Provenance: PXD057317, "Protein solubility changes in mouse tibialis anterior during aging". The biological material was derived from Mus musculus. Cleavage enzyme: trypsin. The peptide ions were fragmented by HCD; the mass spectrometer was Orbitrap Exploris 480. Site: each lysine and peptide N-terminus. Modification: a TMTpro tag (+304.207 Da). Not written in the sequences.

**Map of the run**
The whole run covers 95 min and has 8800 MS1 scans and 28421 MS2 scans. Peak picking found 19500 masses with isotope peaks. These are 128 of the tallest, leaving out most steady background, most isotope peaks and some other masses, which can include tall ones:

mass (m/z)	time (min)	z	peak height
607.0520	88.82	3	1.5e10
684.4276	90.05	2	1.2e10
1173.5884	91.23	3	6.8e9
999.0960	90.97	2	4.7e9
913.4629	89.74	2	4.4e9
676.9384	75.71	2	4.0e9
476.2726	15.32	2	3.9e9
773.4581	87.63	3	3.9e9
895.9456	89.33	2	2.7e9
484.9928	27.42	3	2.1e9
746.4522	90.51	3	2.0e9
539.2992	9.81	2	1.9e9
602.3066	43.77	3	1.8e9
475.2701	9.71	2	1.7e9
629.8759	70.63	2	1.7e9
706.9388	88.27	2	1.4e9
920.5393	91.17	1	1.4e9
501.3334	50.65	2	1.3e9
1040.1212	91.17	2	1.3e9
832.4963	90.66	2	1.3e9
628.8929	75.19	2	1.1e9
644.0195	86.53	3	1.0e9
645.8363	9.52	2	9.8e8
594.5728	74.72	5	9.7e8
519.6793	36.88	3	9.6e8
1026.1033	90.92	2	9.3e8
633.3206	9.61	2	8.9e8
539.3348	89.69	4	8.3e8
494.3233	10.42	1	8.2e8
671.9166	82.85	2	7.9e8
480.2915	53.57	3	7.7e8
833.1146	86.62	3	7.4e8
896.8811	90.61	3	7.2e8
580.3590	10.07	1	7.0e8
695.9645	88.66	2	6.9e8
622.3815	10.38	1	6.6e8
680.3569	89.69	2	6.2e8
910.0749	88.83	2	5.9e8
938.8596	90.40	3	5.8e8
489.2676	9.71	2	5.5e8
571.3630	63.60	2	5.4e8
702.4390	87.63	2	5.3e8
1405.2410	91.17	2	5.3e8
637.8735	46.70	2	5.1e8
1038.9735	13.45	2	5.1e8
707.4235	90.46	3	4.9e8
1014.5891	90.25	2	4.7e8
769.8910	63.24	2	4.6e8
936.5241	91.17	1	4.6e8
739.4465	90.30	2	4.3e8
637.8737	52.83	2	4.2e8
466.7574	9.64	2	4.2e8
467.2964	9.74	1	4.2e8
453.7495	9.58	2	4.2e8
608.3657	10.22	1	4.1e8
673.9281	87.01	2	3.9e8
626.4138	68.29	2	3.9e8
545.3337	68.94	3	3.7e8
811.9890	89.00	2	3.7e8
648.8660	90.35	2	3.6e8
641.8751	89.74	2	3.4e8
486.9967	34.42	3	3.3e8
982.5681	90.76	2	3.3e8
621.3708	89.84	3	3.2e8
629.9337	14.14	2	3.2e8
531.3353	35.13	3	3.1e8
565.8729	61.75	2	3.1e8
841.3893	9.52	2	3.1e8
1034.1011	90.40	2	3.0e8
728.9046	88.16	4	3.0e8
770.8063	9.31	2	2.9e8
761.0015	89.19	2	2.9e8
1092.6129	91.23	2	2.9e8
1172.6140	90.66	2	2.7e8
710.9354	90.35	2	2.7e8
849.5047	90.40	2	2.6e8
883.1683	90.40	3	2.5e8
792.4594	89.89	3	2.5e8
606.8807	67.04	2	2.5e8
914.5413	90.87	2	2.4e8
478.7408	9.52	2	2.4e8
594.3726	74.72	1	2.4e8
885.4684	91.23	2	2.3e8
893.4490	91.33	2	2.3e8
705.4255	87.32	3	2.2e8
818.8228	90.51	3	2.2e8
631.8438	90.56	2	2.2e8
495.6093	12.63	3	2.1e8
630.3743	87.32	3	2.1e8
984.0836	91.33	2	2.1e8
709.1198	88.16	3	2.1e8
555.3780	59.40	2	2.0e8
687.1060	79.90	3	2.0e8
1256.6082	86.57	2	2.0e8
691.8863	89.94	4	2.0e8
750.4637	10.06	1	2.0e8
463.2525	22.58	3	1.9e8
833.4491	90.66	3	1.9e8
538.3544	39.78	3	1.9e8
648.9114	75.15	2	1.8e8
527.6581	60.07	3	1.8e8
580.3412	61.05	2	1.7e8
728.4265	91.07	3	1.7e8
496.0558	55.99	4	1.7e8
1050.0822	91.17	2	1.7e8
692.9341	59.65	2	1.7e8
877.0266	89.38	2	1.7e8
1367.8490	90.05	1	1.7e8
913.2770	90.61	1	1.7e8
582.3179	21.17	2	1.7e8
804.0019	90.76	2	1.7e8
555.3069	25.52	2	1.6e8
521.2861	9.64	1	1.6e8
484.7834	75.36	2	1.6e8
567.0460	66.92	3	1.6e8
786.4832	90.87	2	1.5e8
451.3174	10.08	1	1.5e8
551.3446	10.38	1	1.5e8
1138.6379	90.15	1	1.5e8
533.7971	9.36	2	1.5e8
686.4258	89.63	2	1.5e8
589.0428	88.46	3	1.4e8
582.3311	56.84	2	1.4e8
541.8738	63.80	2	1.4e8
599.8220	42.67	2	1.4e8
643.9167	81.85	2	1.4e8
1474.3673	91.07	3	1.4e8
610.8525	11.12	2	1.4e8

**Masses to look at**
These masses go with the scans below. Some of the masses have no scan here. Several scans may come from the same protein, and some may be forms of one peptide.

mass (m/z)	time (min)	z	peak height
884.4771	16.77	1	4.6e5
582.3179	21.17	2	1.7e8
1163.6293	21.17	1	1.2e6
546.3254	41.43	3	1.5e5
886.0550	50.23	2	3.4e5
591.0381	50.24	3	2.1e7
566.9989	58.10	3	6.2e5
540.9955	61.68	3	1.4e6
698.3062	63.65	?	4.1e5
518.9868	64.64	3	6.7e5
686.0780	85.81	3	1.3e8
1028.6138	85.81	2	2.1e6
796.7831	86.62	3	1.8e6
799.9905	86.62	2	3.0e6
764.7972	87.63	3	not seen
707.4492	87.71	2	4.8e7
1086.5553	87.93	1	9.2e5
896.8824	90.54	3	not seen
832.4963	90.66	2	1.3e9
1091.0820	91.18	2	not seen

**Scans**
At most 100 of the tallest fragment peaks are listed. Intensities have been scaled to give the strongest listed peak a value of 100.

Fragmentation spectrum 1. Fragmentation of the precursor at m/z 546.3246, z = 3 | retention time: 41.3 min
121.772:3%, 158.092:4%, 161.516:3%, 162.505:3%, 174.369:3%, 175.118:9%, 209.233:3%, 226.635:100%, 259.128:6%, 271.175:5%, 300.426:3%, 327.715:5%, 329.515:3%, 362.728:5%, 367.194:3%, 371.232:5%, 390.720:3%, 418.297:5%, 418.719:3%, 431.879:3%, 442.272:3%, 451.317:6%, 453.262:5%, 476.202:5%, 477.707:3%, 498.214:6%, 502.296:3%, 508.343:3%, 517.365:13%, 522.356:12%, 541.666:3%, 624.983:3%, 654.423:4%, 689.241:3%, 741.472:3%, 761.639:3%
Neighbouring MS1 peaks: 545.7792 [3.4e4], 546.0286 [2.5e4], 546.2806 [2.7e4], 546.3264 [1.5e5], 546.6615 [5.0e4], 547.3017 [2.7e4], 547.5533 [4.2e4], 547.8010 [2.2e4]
Explained peaks:
* 451.32 = y(1)
* 522.36 = y(2)
* 418.30 = b(1)
* 517.37 = b(2)
* 654.42 = b(3)
* 327.72 = b(3)(2+)
* 371.23 = b(4)(2+)
Possible sequences:
#1 LVHSM[Oxidation]QVAK [99%]

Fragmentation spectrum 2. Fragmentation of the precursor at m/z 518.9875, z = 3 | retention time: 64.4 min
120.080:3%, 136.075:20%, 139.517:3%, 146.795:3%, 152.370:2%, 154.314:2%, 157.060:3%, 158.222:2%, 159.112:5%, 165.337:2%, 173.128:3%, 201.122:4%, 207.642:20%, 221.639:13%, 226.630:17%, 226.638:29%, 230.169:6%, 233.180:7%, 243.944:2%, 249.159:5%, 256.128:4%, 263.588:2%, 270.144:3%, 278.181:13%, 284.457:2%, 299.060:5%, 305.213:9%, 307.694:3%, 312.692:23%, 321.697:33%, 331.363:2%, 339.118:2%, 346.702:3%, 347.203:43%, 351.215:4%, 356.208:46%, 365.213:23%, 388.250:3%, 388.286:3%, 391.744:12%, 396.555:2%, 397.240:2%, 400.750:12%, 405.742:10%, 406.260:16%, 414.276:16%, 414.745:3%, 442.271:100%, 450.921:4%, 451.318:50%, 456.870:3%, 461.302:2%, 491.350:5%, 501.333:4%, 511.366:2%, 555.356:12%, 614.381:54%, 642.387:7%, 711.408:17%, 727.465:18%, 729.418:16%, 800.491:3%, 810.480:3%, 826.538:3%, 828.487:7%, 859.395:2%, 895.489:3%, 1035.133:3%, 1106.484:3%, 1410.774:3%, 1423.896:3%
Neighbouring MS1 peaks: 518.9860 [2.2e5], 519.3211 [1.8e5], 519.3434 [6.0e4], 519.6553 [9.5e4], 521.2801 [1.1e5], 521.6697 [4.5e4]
Explained peaks:
* 451.32 = y(1)
* 614.38 = y(2)
* 307.69 = y(2)(2+)
* 727.47 = y(3)
* 826.54 = y(4)
* 442.27 = b(1)
* 221.64 = b(1)(2+)
* 555.36 = b(2)
* 278.18 = b(2)(2+)
* 642.39 = b(3)
* 321.70 = b(3)(2+)
* 729.42 = b(4)
* 365.21 = b(4)(2+)
* 828.49 = b(5)
* 414.75 = b(5)(2+)
* 312.69 = b(3)-18(2+)
* 711.41 = b(4)-18
* 356.21 = b(4)-18(2+)
* 810.48 = b(5)-18
* 405.74 = b(5)-18(2+)
* 414.28 = a(1)
* 800.49 = a(5)
* 173.13 = internal IS-28
* 201.12 = internal IS
* 136.08 = imm(Y)
* 305.21 = intact tag
Possible sequences:
#1 HISSVLYK [99%]

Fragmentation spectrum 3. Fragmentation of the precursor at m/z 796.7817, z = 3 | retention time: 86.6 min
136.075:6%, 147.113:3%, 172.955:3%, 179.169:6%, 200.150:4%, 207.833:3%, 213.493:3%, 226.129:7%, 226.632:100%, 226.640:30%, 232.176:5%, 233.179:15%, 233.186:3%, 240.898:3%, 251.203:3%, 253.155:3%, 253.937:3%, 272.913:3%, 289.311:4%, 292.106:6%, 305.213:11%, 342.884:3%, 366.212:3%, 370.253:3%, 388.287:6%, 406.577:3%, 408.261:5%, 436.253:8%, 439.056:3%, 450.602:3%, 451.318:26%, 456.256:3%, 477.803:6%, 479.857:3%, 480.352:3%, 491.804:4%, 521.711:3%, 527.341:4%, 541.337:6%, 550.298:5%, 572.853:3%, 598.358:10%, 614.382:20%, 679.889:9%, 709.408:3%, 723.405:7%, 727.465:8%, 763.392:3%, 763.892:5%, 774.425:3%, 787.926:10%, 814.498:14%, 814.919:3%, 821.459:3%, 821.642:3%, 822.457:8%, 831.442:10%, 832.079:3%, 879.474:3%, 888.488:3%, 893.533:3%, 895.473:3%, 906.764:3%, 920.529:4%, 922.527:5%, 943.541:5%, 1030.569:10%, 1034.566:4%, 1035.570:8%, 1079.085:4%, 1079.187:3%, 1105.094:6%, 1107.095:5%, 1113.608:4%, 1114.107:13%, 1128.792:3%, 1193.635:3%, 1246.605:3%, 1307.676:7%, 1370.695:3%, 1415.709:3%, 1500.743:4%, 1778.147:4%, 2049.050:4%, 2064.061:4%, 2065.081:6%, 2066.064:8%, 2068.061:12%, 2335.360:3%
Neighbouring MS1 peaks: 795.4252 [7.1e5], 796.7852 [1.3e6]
Explained peaks:
* 451.32 = y(1)
* 614.38 = y(2)
* 727.47 = y(3)
* 814.50 = y(4)
* 943.54 = y(5)
* 1030.57 = y(6)
* 1193.64 = y(7)
* 1307.68 = y(8)
* 436.25 = b(1)
* 550.30 = b(2)
* 491.80 = b(3)(2+)
* 541.34 = b(4)(2+)
* 598.36 = b(5)(2+)
* 679.89 = b(6)(2+)
* 723.41 = b(7)(2+)
* 787.93 = b(8)(2+)
* 831.44 = b(9)(2+)
* 879.47 = b(10)-17(2+)
* 408.26 = a(1)
* 136.08 = imm(Y)
* 305.21 = intact tag
Possible sequences:
#1 MNKVNYSESLYK [99%]

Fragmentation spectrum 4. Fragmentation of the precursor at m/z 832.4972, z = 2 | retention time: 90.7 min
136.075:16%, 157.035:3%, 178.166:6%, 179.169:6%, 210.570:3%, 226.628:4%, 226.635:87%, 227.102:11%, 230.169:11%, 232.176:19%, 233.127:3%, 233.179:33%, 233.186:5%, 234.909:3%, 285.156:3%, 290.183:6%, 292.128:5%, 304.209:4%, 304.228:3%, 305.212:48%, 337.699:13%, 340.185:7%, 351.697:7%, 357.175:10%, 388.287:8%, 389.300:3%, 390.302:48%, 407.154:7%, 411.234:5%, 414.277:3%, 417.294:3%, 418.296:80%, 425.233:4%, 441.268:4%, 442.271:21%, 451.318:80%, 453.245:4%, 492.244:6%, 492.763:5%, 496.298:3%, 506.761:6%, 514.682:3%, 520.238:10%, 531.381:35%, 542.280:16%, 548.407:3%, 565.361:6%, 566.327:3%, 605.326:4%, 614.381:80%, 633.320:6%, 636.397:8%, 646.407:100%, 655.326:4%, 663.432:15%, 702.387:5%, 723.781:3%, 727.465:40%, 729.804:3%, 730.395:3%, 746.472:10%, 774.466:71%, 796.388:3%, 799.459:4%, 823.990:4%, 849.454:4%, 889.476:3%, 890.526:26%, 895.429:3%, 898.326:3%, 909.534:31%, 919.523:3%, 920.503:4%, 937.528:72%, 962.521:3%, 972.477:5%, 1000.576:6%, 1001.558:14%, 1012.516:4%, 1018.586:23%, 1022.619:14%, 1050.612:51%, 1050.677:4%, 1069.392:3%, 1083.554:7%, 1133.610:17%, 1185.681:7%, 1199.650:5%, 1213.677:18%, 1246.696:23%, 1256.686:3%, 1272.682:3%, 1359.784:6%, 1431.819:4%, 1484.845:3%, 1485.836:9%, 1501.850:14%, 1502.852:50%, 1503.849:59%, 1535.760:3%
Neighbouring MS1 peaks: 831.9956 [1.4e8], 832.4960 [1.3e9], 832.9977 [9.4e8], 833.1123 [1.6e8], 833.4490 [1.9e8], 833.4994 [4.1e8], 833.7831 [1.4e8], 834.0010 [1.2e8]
Explained peaks:
* 451.32 = y(1)
* 614.38 = y(2)
* 727.47 = y(3)
* 890.53 = y(4)
* 1018.59 = y(5)
* 1133.61 = y(6)
* 1246.70 = y(7)
* 418.30 = b(1)
* 531.38 = b(2)
* 646.41 = b(3)
* 774.47 = b(4)
* 937.53 = b(5)
* 1050.61 = b(6)
* 1213.68 = b(7)
* 1001.56 = y(5)-17
* 919.52 = b(5)-18
* 920.50 = b(5)-17
* 390.30 = a(1)
* 746.47 = a(4)
* 909.53 = a(5)
* 1022.62 = a(6)
* 1185.68 = a(7)
* 823.99 = precursor-17(2+)
* 292.13 = internal QY
* 357.18 = internal LDQ
* 407.15 = internal DQY
* 520.24 = internal LDQY
* 136.08 = imm(Y)
* 305.21 = intact tag
Possible sequences:
#1 ILDQYLYK [99%]

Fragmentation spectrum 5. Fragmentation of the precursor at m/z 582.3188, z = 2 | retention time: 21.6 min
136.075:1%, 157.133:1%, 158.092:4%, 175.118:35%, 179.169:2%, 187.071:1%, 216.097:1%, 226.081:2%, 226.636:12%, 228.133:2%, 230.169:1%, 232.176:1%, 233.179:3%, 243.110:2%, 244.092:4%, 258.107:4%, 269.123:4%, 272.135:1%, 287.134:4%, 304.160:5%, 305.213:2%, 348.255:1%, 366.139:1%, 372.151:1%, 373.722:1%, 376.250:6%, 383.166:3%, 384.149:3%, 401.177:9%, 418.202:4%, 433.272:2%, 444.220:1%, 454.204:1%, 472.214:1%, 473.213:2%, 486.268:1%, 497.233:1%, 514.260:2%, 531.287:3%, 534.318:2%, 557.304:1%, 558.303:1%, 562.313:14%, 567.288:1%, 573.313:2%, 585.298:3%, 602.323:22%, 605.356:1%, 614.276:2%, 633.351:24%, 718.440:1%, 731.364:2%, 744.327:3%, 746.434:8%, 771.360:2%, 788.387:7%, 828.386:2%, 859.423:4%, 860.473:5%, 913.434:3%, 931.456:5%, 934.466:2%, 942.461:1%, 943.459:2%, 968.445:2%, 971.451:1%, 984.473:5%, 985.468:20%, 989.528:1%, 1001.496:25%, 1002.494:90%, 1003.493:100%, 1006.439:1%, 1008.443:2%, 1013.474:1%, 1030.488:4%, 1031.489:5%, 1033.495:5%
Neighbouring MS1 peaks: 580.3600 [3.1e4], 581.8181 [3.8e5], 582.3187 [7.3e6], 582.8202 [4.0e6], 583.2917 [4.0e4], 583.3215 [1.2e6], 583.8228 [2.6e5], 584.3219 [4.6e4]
Explained peaks:
* 175.12 = y(1)
* 304.16 = y(2)
* 418.20 = y(3)
* 531.29 = y(4)
* 602.32 = y(5)
* 731.36 = y(6)
* 788.39 = y(7)
* 376.25 = b(1)
* 433.27 = b(2)
* 562.31 = b(3)
* 633.35 = b(4)
* 746.43 = b(5)
* 860.47 = b(6)
* 158.09 = y(1)-17
* 287.13 = y(2)-17
* 401.18 = y(3)-17
* 514.26 = y(4)-17
* 585.30 = y(5)-17
* 771.36 = y(7)-17
* 348.26 = a(1)
* 534.32 = a(3)
* 605.36 = a(4)
* 718.44 = a(5)
* 573.31 = precursor-18(2+)
* 258.11 = internal GEA
* 305.21 = intact tag
Possible sequences:
#1 AGEALNER [99%]

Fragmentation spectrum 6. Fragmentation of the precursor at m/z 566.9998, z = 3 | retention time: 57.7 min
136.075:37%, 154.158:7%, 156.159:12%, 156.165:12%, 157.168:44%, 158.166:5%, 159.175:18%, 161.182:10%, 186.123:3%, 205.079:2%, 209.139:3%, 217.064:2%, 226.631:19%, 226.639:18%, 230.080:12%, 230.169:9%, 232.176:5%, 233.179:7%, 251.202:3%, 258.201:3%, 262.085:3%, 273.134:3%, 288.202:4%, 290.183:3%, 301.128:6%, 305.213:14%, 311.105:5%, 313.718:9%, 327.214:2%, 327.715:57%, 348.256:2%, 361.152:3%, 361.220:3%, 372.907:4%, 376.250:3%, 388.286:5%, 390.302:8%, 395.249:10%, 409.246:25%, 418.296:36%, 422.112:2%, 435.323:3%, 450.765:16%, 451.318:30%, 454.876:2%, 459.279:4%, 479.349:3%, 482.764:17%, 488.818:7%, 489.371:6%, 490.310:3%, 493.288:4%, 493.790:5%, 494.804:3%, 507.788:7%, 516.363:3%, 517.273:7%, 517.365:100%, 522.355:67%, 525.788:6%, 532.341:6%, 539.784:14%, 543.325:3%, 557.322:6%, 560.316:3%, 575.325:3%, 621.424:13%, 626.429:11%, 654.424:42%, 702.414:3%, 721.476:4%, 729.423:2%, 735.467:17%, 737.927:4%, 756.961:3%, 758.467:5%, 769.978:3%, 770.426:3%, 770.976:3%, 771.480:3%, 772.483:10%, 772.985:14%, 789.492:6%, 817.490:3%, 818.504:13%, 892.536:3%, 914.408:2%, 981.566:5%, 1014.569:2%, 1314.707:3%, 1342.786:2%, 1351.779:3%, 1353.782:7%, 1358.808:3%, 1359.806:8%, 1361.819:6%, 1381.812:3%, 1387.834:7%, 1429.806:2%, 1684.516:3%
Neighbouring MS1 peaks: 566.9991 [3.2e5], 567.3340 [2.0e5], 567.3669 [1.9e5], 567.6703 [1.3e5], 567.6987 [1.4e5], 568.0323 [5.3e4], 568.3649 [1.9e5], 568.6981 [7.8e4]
Explained peaks:
* 451.32 = y(1)
* 522.36 = y(2)
* 621.42 = y(3)
* 735.47 = y(4)
* 418.30 = b(1)
* 517.37 = b(2)
* 654.42 = b(3)
* 327.72 = b(3)(2+)
* 817.49 = b(4)
* 409.25 = b(4)(2+)
* 482.76 = b(5)(2+)
* 539.78 = b(6)(2+)
* 818.50 = y(5)-64
* 981.57 = y(6)-64
* 1014.57 = b(6)-64
* 390.30 = a(1)
* 489.37 = a(2)
* 626.43 = a(3)
* 789.49 = a(4)
* 262.09 = internal M[Oxidation]N
* 273.13 = internal HY-28
* 301.13 = internal HY
* 311.11 = internal YM[Oxidation]
* 361.15 = internal M[Oxidation]NV
* 136.08 = imm(Y)
* 305.21 = intact tag
Possible sequences:
#1 LVHYM[Oxidation]NVAK [99%]

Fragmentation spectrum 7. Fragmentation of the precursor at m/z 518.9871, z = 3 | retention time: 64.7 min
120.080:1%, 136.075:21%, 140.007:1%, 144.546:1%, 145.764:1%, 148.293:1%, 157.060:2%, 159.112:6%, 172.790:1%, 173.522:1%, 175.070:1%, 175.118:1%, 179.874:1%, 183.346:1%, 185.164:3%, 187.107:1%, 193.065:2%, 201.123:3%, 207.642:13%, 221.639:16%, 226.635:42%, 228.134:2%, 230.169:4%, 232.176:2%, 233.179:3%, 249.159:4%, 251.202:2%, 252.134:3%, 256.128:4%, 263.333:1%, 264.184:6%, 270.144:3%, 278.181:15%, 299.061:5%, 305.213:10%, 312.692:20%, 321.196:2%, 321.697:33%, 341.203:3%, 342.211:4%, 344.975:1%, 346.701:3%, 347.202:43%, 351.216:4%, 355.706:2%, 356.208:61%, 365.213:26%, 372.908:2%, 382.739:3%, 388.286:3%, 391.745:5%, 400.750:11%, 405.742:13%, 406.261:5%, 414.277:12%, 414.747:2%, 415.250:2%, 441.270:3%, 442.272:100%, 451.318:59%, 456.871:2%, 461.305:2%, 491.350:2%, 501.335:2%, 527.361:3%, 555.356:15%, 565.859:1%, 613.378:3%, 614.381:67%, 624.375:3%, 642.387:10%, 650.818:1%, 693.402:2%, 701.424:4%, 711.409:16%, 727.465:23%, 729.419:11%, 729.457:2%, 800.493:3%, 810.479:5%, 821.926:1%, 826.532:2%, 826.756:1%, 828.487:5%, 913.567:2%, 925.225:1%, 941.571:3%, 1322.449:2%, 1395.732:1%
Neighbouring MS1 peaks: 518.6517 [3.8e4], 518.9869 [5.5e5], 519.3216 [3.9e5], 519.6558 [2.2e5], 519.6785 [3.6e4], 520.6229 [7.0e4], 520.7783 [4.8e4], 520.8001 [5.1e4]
The same precursor as scan 2 and at about the same time. Recurring here: scan 2's b(4), b(4)(2+), b(5), b(5)(2+), y(1), y(2), y(3) and y(4).
Explained peaks:
* 451.32 = y(1)
* 614.38 = y(2)
* 727.47 = y(3)
* 826.53 = y(4)
* 913.57 = y(5)
* 442.27 = b(1)
* 221.64 = b(1)(2+)
* 555.36 = b(2)
* 278.18 = b(2)(2+)
* 642.39 = b(3)
* 321.70 = b(3)(2+)
* 729.42 = b(4)
* 365.21 = b(4)(2+)
* 828.49 = b(5)
* 414.75 = b(5)(2+)
* 941.57 = b(6)
* 624.38 = b(3)-18
* 312.69 = b(3)-18(2+)
* 711.41 = b(4)-18
* 356.21 = b(4)-18(2+)
* 810.48 = b(5)-18
* 405.74 = b(5)-18(2+)
* 414.28 = a(1)
* 527.36 = a(2)
* 701.42 = a(4)
* 800.49 = a(5)
* 157.06 = internal SS-18
* 159.11 = internal SV-28
* 175.07 = internal SS
* 187.11 = internal SV
* 201.12 = internal IS
* 136.08 = imm(Y)
* 305.21 = intact tag
* 415.25 = b(5)(2+)+i
Possible sequences:
#1 HISSVLYK [99%]

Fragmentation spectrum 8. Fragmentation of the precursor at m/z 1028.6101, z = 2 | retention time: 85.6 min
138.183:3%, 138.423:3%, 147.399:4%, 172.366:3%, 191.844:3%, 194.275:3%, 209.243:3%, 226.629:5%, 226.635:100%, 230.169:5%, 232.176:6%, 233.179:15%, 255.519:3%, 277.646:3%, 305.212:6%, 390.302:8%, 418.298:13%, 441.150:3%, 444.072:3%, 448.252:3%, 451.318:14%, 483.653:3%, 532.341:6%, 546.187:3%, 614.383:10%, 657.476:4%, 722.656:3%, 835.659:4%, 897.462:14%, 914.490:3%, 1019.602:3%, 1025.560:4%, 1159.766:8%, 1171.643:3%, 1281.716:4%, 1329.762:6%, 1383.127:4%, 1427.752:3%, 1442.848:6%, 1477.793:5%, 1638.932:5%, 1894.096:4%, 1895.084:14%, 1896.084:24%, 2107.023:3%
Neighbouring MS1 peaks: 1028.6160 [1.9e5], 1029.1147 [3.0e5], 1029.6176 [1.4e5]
Explained peaks:
* 451.32 = y(1)
* 614.38 = y(2)
* 1159.77 = y(4)
* 1638.93 = y(8)
* 418.30 = b(1)
* 532.34 = b(2)
* 897.46 = b(5)
* 1329.76 = b(6)
* 1442.85 = b(7)
* 390.30 = a(1)
* 1019.60 = precursor-18(2+)
* 305.21 = intact tag
Possible sequences:
#1 INYSDKLYK [90%]

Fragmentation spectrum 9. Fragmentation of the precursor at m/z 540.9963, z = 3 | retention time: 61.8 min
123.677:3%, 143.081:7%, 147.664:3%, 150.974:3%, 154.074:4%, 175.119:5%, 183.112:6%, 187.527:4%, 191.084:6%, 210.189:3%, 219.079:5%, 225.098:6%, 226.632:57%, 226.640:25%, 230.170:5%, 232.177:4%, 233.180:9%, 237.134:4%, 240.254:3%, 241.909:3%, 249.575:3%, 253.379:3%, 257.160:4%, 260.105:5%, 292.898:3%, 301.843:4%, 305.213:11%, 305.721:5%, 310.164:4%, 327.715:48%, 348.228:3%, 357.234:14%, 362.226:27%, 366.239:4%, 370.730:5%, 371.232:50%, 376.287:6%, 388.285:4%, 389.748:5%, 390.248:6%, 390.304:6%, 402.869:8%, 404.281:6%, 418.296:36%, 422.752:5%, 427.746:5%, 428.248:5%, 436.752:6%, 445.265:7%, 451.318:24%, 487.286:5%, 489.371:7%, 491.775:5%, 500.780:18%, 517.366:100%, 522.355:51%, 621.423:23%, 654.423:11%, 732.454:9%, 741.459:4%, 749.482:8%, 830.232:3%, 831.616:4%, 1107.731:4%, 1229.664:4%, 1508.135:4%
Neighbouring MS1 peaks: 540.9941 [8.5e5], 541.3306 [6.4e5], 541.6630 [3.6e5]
Against scan 1, this peptide measures about 15.98 Da lighter. Recurring here: that scan's b(1), b(2), b(3), b(3)(2+), b(4)(2+), y(1) and y(2).
Explained peaks:
* 451.32 = y(1)
* 522.36 = y(2)
* 621.42 = y(3)
* 749.48 = y(4)
* 418.30 = b(1)
* 517.37 = b(2)
* 654.42 = b(3)
* 327.72 = b(3)(2+)
* 741.46 = b(4)
* 371.23 = b(4)(2+)
* 436.75 = b(5)(2+)
* 500.78 = b(6)(2+)
* 732.45 = y(4)-17
* 362.23 = b(4)-18(2+)
* 427.75 = b(5)-18(2+)
* 491.78 = b(6)-18(2+)
* 390.30 = a(1)
* 489.37 = a(2)
* 191.08 = internal SM-28
* 219.08 = internal SM
* 225.10 = internal HS
* 237.13 = internal VH
* 260.11 = internal MQ
* 305.21 = intact tag
* 428.25 = b(5)-18(2+)+i
Possible sequences:
#1 LVHSMQVAK [99%]

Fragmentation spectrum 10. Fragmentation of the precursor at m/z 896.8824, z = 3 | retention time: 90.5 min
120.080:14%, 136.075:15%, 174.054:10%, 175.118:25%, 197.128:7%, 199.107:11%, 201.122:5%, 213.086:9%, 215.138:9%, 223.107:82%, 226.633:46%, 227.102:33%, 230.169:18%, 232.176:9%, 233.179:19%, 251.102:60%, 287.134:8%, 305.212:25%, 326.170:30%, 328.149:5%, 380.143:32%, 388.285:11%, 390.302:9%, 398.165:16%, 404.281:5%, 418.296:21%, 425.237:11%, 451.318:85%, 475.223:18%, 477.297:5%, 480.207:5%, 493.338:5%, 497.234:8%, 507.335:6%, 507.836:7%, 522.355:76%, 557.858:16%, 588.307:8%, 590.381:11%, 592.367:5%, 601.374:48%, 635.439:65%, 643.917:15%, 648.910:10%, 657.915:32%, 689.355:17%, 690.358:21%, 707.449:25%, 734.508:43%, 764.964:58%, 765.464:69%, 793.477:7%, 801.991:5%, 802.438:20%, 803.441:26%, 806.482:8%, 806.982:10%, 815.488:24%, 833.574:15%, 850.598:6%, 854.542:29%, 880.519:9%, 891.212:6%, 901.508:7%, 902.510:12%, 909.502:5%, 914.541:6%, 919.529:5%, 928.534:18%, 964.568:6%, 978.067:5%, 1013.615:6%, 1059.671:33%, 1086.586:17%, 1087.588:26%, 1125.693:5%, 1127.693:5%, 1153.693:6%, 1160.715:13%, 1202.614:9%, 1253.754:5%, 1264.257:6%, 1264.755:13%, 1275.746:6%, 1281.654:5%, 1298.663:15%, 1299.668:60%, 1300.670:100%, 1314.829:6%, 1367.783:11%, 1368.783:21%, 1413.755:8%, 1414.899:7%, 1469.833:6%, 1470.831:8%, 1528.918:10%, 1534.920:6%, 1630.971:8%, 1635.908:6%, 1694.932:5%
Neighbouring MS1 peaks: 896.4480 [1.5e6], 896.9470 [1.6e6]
Explained peaks:
* 451.32 = y(1)
* 522.36 = y(2)
* 635.44 = y(3)
* 734.51 = y(4)
* 833.57 = y(5)
* 1059.67 = y(7)
* 1160.72 = y(8)
* 1275.75 = y(9)
* 418.30 = b(1)
* 850.60 = b(2)
* 507.34 = b(3)(2+)
* 557.86 = b(4)(2+)
* 601.37 = b(5)(2+)
* 1314.83 = b(6)
* 657.92 = b(6)(2+)
* 707.45 = b(7)(2+)
* 1528.92 = b(8)
* 764.96 = b(8)(2+)
* 815.49 = b(9)(2+)
* 928.53 = b(11)(2+)
* 978.07 = b(12)(2+)
* 592.37 = b(5)-18(2+)
* 648.91 = b(6)-18(2+)
* 806.48 = b(9)-18(2+)
* 919.53 = b(11)-18(2+)
* 390.30 = a(1)
* 891.21 = precursor-17(3+)
* 326.17 = internal PEV
* 328.15 = internal TPE
* 425.24 = internal PEVV
* 136.08 = imm(Y)
* 305.21 = intact tag
* 507.84 = b(3)(2+)+i
* 765.46 = b(8)(2+)+i
* 806.98 = b(9)-18(2+)+i
Possible sequences:
#1 LKYTSIVDTPEVVLAK [99%]

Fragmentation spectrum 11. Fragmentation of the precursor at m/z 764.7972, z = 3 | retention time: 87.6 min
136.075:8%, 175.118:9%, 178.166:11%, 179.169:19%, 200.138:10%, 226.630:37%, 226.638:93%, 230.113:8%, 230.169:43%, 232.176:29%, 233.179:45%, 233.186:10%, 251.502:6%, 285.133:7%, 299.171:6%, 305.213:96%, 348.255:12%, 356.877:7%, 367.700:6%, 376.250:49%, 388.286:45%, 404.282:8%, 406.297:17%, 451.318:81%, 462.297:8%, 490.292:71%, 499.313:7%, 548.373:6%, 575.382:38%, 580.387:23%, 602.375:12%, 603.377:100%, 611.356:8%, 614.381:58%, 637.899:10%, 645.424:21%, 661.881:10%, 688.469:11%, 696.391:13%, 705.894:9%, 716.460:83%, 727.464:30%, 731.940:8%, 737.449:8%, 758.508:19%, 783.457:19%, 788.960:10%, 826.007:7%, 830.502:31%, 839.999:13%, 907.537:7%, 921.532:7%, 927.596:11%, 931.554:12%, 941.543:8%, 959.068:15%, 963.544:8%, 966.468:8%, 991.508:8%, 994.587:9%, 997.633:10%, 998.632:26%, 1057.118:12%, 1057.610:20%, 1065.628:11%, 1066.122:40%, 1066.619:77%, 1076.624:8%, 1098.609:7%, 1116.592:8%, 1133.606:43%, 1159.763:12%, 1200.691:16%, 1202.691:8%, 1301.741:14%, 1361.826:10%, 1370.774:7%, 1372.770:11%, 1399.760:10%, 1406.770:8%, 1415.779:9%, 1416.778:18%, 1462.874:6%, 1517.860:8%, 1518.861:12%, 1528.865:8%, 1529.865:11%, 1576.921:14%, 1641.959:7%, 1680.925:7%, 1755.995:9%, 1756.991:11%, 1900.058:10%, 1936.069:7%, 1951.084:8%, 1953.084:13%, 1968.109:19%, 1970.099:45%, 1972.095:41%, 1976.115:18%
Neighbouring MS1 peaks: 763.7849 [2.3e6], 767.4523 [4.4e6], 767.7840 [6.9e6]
Explained peaks:
* 451.32 = y(1)
* 614.38 = y(2)
* 727.46 = y(3)
* 1159.76 = y(4)
* 580.39 = y(4)(2+)
* 637.90 = y(5)(2+)
* 1361.83 = y(6)
* 1462.87 = y(7)
* 731.94 = y(7)(2+)
* 1576.92 = y(8)
* 788.96 = y(8)(2+)
* 959.07 = y(11)(2+)
* 376.25 = b(1)
* 490.29 = b(2)
* 603.38 = b(3)
* 716.46 = b(4)
* 830.50 = b(5)
* 931.55 = b(6)
* 1133.61 = b(8)
* 783.46 = b(9)(2+)
* 840.00 = b(10)(2+)
* 921.53 = b(11)(2+)
* 1116.59 = b(8)-17
* 348.26 = a(1)
* 462.30 = a(2)
* 575.38 = a(3)
* 688.47 = a(4)
* 136.08 = imm(Y)
* 305.21 = intact tag
Possible sequences:
#1 ANLINTSDKLYK [99%]

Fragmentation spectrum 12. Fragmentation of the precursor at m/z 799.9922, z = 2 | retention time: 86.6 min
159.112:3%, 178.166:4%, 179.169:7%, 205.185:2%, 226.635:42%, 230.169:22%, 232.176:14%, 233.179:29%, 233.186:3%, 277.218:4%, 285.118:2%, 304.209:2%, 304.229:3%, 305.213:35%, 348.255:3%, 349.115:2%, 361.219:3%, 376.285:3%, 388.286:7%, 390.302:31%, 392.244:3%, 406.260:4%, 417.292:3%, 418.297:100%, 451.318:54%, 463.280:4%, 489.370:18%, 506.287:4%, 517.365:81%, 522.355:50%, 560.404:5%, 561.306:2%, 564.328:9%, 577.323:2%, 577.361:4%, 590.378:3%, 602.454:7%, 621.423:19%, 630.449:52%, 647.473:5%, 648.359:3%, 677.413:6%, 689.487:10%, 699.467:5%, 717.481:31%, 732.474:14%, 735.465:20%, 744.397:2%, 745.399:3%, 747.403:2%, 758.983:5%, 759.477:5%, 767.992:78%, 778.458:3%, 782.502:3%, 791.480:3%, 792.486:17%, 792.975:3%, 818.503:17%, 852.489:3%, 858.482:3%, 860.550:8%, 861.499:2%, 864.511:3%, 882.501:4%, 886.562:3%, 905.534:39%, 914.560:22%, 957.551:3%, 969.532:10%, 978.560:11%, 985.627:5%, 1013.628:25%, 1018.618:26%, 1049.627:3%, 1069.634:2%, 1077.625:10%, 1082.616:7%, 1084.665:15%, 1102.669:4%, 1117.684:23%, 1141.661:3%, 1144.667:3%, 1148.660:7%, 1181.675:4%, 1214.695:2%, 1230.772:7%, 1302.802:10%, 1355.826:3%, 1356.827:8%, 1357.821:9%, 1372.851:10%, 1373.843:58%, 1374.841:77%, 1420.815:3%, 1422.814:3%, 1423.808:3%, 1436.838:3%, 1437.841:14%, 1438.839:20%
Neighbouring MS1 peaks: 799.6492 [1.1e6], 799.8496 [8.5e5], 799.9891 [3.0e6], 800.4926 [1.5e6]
Explained peaks:
* 451.32 = y(1)
* 522.36 = y(2)
* 621.42 = y(3)
* 735.47 = y(4)
* 882.50 = y(5)
* 969.53 = y(6)
* 1082.62 = y(7)
* 1181.68 = y(8)
* 418.30 = b(1)
* 517.37 = b(2)
* 630.45 = b(3)
* 717.48 = b(4)
* 864.51 = b(5)
* 978.56 = b(6)
* 1077.63 = b(7)
* 1148.66 = b(8)
* 818.50 = y(5)-64
* 905.53 = y(6)-64
* 1018.62 = y(7)-64
* 1117.68 = y(8)-64
* 699.47 = b(4)-18
* 914.56 = b(6)-64
* 1013.63 = b(7)-64
* 1084.67 = b(8)-64
* 390.30 = a(1)
* 489.37 = a(2)
* 602.45 = a(3)
* 689.49 = a(4)
* 1049.63 = a(7)
* 767.99 = precursor-64(2+)
* 791.48 = precursor-17(2+)
* 349.12 = internal SM[Oxidation]N
* 305.21 = intact tag
Possible sequences:
#1 LVLSM[Oxidation]NVAK [99%]

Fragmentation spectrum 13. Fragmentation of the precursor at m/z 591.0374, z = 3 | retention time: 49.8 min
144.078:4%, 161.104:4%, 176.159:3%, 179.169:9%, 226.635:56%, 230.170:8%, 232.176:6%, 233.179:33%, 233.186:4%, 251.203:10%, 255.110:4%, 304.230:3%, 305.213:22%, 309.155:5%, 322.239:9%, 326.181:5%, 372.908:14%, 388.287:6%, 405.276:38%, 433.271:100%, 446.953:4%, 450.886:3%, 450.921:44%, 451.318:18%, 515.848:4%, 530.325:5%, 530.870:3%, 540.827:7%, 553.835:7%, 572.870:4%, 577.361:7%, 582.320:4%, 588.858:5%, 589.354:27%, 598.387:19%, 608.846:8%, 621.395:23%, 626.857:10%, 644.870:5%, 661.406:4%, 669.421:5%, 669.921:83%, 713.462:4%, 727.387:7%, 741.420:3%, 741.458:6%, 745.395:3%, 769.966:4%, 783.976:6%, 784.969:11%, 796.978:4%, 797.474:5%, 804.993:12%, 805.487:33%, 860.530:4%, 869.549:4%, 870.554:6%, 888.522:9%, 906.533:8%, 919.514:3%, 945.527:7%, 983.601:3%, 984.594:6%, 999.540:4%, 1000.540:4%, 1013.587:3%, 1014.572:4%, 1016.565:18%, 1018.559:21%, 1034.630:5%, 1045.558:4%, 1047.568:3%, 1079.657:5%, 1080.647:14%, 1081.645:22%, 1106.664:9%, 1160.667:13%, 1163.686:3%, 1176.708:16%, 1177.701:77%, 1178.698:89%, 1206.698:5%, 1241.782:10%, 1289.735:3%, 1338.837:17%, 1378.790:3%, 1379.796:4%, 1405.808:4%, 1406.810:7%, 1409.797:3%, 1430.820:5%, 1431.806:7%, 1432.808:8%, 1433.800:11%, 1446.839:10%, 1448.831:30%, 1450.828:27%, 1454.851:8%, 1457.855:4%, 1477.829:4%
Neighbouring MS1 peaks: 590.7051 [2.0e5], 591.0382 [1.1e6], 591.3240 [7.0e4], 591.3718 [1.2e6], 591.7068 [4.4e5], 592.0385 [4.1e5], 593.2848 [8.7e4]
Explained peaks:
* 451.32 = y(1)
* 598.39 = y(2)
* 515.85 = y(3)(2+)
* 572.87 = y(4)(2+)
* 1241.78 = y(5)
* 621.40 = y(5)(2+)
* 1338.84 = y(6)
* 669.92 = y(6)(2+)
* 446.95 = y(6)(3+)
* 433.27 = b(1)
* 530.33 = b(2)
* 741.42 = b(4)
* 661.41 = y(6)-17(2+)
* 405.28 = a(1)
* 309.16 = internal PPN
* 741.46 = internal PPNK
* 888.52 = internal PPNKF
* 305.21 = intact tag
Possible sequences:
#1 QPPNKFK [99%]

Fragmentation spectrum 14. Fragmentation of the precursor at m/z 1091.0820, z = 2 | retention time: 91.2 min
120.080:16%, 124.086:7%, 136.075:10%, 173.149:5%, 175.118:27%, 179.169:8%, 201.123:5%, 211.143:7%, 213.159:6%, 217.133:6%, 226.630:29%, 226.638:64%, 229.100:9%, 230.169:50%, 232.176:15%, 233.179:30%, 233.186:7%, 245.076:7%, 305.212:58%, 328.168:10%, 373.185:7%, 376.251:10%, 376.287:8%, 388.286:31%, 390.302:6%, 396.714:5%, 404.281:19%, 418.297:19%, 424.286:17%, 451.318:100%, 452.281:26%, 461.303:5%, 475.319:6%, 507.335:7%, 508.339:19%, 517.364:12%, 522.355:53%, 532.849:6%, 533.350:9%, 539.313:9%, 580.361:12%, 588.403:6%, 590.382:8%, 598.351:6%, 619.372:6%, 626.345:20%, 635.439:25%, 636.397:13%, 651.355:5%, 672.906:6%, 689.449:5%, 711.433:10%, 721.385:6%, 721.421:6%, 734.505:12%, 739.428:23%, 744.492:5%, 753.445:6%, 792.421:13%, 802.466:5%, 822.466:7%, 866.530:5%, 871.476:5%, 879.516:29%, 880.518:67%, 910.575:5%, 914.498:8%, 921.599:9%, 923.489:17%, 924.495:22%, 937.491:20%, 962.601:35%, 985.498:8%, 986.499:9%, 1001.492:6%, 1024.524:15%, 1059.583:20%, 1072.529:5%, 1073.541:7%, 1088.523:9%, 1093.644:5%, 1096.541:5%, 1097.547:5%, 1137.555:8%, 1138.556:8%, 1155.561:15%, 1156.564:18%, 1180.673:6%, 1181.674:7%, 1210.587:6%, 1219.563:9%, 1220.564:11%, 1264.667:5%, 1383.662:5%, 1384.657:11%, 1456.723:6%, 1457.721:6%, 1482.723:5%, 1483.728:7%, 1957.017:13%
Explained peaks:
* 451.32 = y(1)
* 522.36 = y(2)
* 635.44 = y(3)
* 734.51 = y(4)
* 962.60 = y(6)
* 1093.64 = y(7)
* 1180.67 = y(8)
* 452.28 = b(1)
* 539.31 = b(2)
* 626.35 = b(3)
* 739.43 = b(4)
* 1001.49 = b(6)
* 1088.52 = b(7)
* 1219.56 = b(8)
* 721.42 = b(4)-18
* 822.47 = b(5)-64
* 937.49 = b(6)-64
* 1024.52 = b(7)-64
* 1155.56 = b(8)-64
* 1383.66 = b(10)-64
* 1482.72 = b(11)-64
* 424.29 = a(1)
* 598.35 = a(3)
* 711.43 = a(4)
* 328.17 = internal PMV
* 120.08 = imm(F)
* 305.21 = intact tag
* 1156.56 = b(8)-64+i
* 1181.67 = y(8)+i
* 1220.56 = b(8)+i
* 1483.73 = b(11)-64+i
Possible sequences:
#1 FSSLM[Oxidation]DSMPMVLAK [99%]

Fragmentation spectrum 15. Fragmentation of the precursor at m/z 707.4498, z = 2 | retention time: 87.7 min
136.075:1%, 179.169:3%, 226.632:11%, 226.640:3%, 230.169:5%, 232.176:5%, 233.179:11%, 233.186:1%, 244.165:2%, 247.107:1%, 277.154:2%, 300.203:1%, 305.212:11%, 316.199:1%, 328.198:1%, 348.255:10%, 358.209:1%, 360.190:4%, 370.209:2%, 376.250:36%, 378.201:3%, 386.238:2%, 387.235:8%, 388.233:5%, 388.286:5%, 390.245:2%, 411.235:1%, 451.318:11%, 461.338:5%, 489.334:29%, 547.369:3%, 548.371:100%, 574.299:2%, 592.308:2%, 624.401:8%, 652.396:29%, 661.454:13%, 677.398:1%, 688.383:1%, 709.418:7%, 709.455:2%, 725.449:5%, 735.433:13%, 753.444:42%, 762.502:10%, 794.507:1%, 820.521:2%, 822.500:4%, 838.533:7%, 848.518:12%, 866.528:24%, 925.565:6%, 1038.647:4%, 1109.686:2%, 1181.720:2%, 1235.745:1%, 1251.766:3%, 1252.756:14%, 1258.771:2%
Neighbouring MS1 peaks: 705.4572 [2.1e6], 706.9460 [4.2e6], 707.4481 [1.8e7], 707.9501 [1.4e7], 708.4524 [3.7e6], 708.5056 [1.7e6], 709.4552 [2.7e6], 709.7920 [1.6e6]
Explained peaks:
* 451.32 = y(1)
* 548.37 = y(2)
* 661.45 = y(3)
* 762.50 = y(4)
* 925.57 = y(5)
* 1038.65 = y(6)
* 376.25 = b(1)
* 489.33 = b(2)
* 652.40 = b(3)
* 753.44 = b(4)
* 866.53 = b(5)
* 735.43 = b(4)-18
* 848.52 = b(5)-18
* 348.26 = a(1)
* 461.34 = a(2)
* 624.40 = a(3)
* 725.45 = a(4)
* 838.53 = a(5)
* 277.15 = internal LY
* 360.19 = internal LYT-18
* 378.20 = internal LYT
* 136.08 = imm(Y)
* 305.21 = intact tag
Possible sequences:
#1 ALYTLPK [99%]

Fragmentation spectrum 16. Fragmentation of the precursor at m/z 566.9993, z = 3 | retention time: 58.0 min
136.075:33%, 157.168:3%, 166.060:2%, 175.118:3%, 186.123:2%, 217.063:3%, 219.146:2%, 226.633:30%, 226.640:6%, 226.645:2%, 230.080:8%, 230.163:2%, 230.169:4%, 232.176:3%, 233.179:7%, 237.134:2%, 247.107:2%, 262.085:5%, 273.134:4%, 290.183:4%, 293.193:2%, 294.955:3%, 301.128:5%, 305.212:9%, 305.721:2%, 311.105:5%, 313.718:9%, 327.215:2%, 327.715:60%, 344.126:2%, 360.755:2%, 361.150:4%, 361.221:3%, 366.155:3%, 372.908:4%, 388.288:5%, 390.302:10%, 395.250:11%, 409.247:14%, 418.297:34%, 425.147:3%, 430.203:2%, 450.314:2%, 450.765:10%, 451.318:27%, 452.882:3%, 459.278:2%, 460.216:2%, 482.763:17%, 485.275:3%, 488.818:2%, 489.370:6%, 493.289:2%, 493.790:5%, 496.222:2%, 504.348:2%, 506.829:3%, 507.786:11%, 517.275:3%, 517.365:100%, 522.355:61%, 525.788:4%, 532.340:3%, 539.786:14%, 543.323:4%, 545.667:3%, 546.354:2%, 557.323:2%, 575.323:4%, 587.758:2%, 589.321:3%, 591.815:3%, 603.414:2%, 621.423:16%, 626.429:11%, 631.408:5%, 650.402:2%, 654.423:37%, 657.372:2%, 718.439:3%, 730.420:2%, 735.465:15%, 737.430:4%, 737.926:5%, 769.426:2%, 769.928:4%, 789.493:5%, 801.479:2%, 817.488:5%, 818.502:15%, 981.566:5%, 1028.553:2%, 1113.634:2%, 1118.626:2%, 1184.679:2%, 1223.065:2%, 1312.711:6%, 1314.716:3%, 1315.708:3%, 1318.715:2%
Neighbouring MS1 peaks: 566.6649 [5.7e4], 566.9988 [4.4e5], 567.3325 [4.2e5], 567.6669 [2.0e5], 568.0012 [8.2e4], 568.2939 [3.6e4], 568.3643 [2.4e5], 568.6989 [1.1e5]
The same precursor as scan 6 and at about the same time. The peaks in common include that scan's b(4), b(4)(2+), b(5)(2+), b(6)(2+), y(1), y(2), y(3) and y(4).
Explained peaks:
* 451.32 = y(1)
* 522.36 = y(2)
* 621.42 = y(3)
* 735.47 = y(4)
* 591.82 = y(7)(2+)
* 418.30 = b(1)
* 517.37 = b(2)
* 654.42 = b(3)
* 327.72 = b(3)(2+)
* 817.49 = b(4)
* 409.25 = b(4)(2+)
* 482.76 = b(5)(2+)
* 539.79 = b(6)(2+)
* 589.32 = b(7)(2+)
* 504.35 = y(2)-18
* 603.41 = y(3)-18
* 718.44 = y(4)-17
* 818.50 = y(5)-64
* 981.57 = y(6)-64
* 1118.63 = y(7)-64
* 1113.63 = b(7)-64
* 390.30 = a(1)
* 489.37 = a(2)
* 626.43 = a(3)
* 789.49 = a(4)
* 545.67 = precursor-64(3+)
* 237.13 = internal VH
* 262.09 = internal M[Oxidation]N
* 273.13 = internal HY-28
* 301.13 = internal HY
* 311.11 = internal YM[Oxidation]
* 361.15 = internal M[Oxidation]NV
* 425.15 = internal YM[Oxidation]N
* 136.08 = imm(Y)
* 305.21 = intact tag
Possible sequences:
#1 LVHYM[Oxidation]NVAK [99%]

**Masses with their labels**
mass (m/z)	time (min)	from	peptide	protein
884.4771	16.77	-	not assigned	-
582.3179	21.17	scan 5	AGEALNER	Neb
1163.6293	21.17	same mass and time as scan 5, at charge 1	AGEALNER	Neb
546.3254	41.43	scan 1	LVHSM[Oxidation]QVAK	Neb
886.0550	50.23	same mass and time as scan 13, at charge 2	QPPNKFK	Neb
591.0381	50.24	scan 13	QPPNKFK	Neb
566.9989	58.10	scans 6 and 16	LVHYM[Oxidation]NVAK	Neb
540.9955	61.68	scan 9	LVHSMQVAK	Neb
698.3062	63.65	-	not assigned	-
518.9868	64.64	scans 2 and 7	HISSVLYK	a variant or close relative of Neb
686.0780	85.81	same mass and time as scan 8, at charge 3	INYSDKLYK	Neb
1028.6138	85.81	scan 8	INYSDKLYK	Neb
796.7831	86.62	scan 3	MNKVNYSESLYK	Neb
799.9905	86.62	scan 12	LVLSM[Oxidation]NVAK	Neb
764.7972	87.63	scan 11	ANLINTSDKLYK	Neb
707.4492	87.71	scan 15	ALYTLPK	Neb
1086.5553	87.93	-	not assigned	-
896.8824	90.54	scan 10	LKYTSIVDTPEVVLAK	Neb
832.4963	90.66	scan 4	ILDQYLYK	Neb
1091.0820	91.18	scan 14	FSSLM[Oxidation]DSMPMVLAK	Neb

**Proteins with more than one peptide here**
- Scans 1, 2, 3, 4, 5, 6, 7, 8, 9, 10, 11, 12, 13, 14, 15 and 16: 13 peptides of Nebulin (Neb, A0A571BF58) or of its close relatives.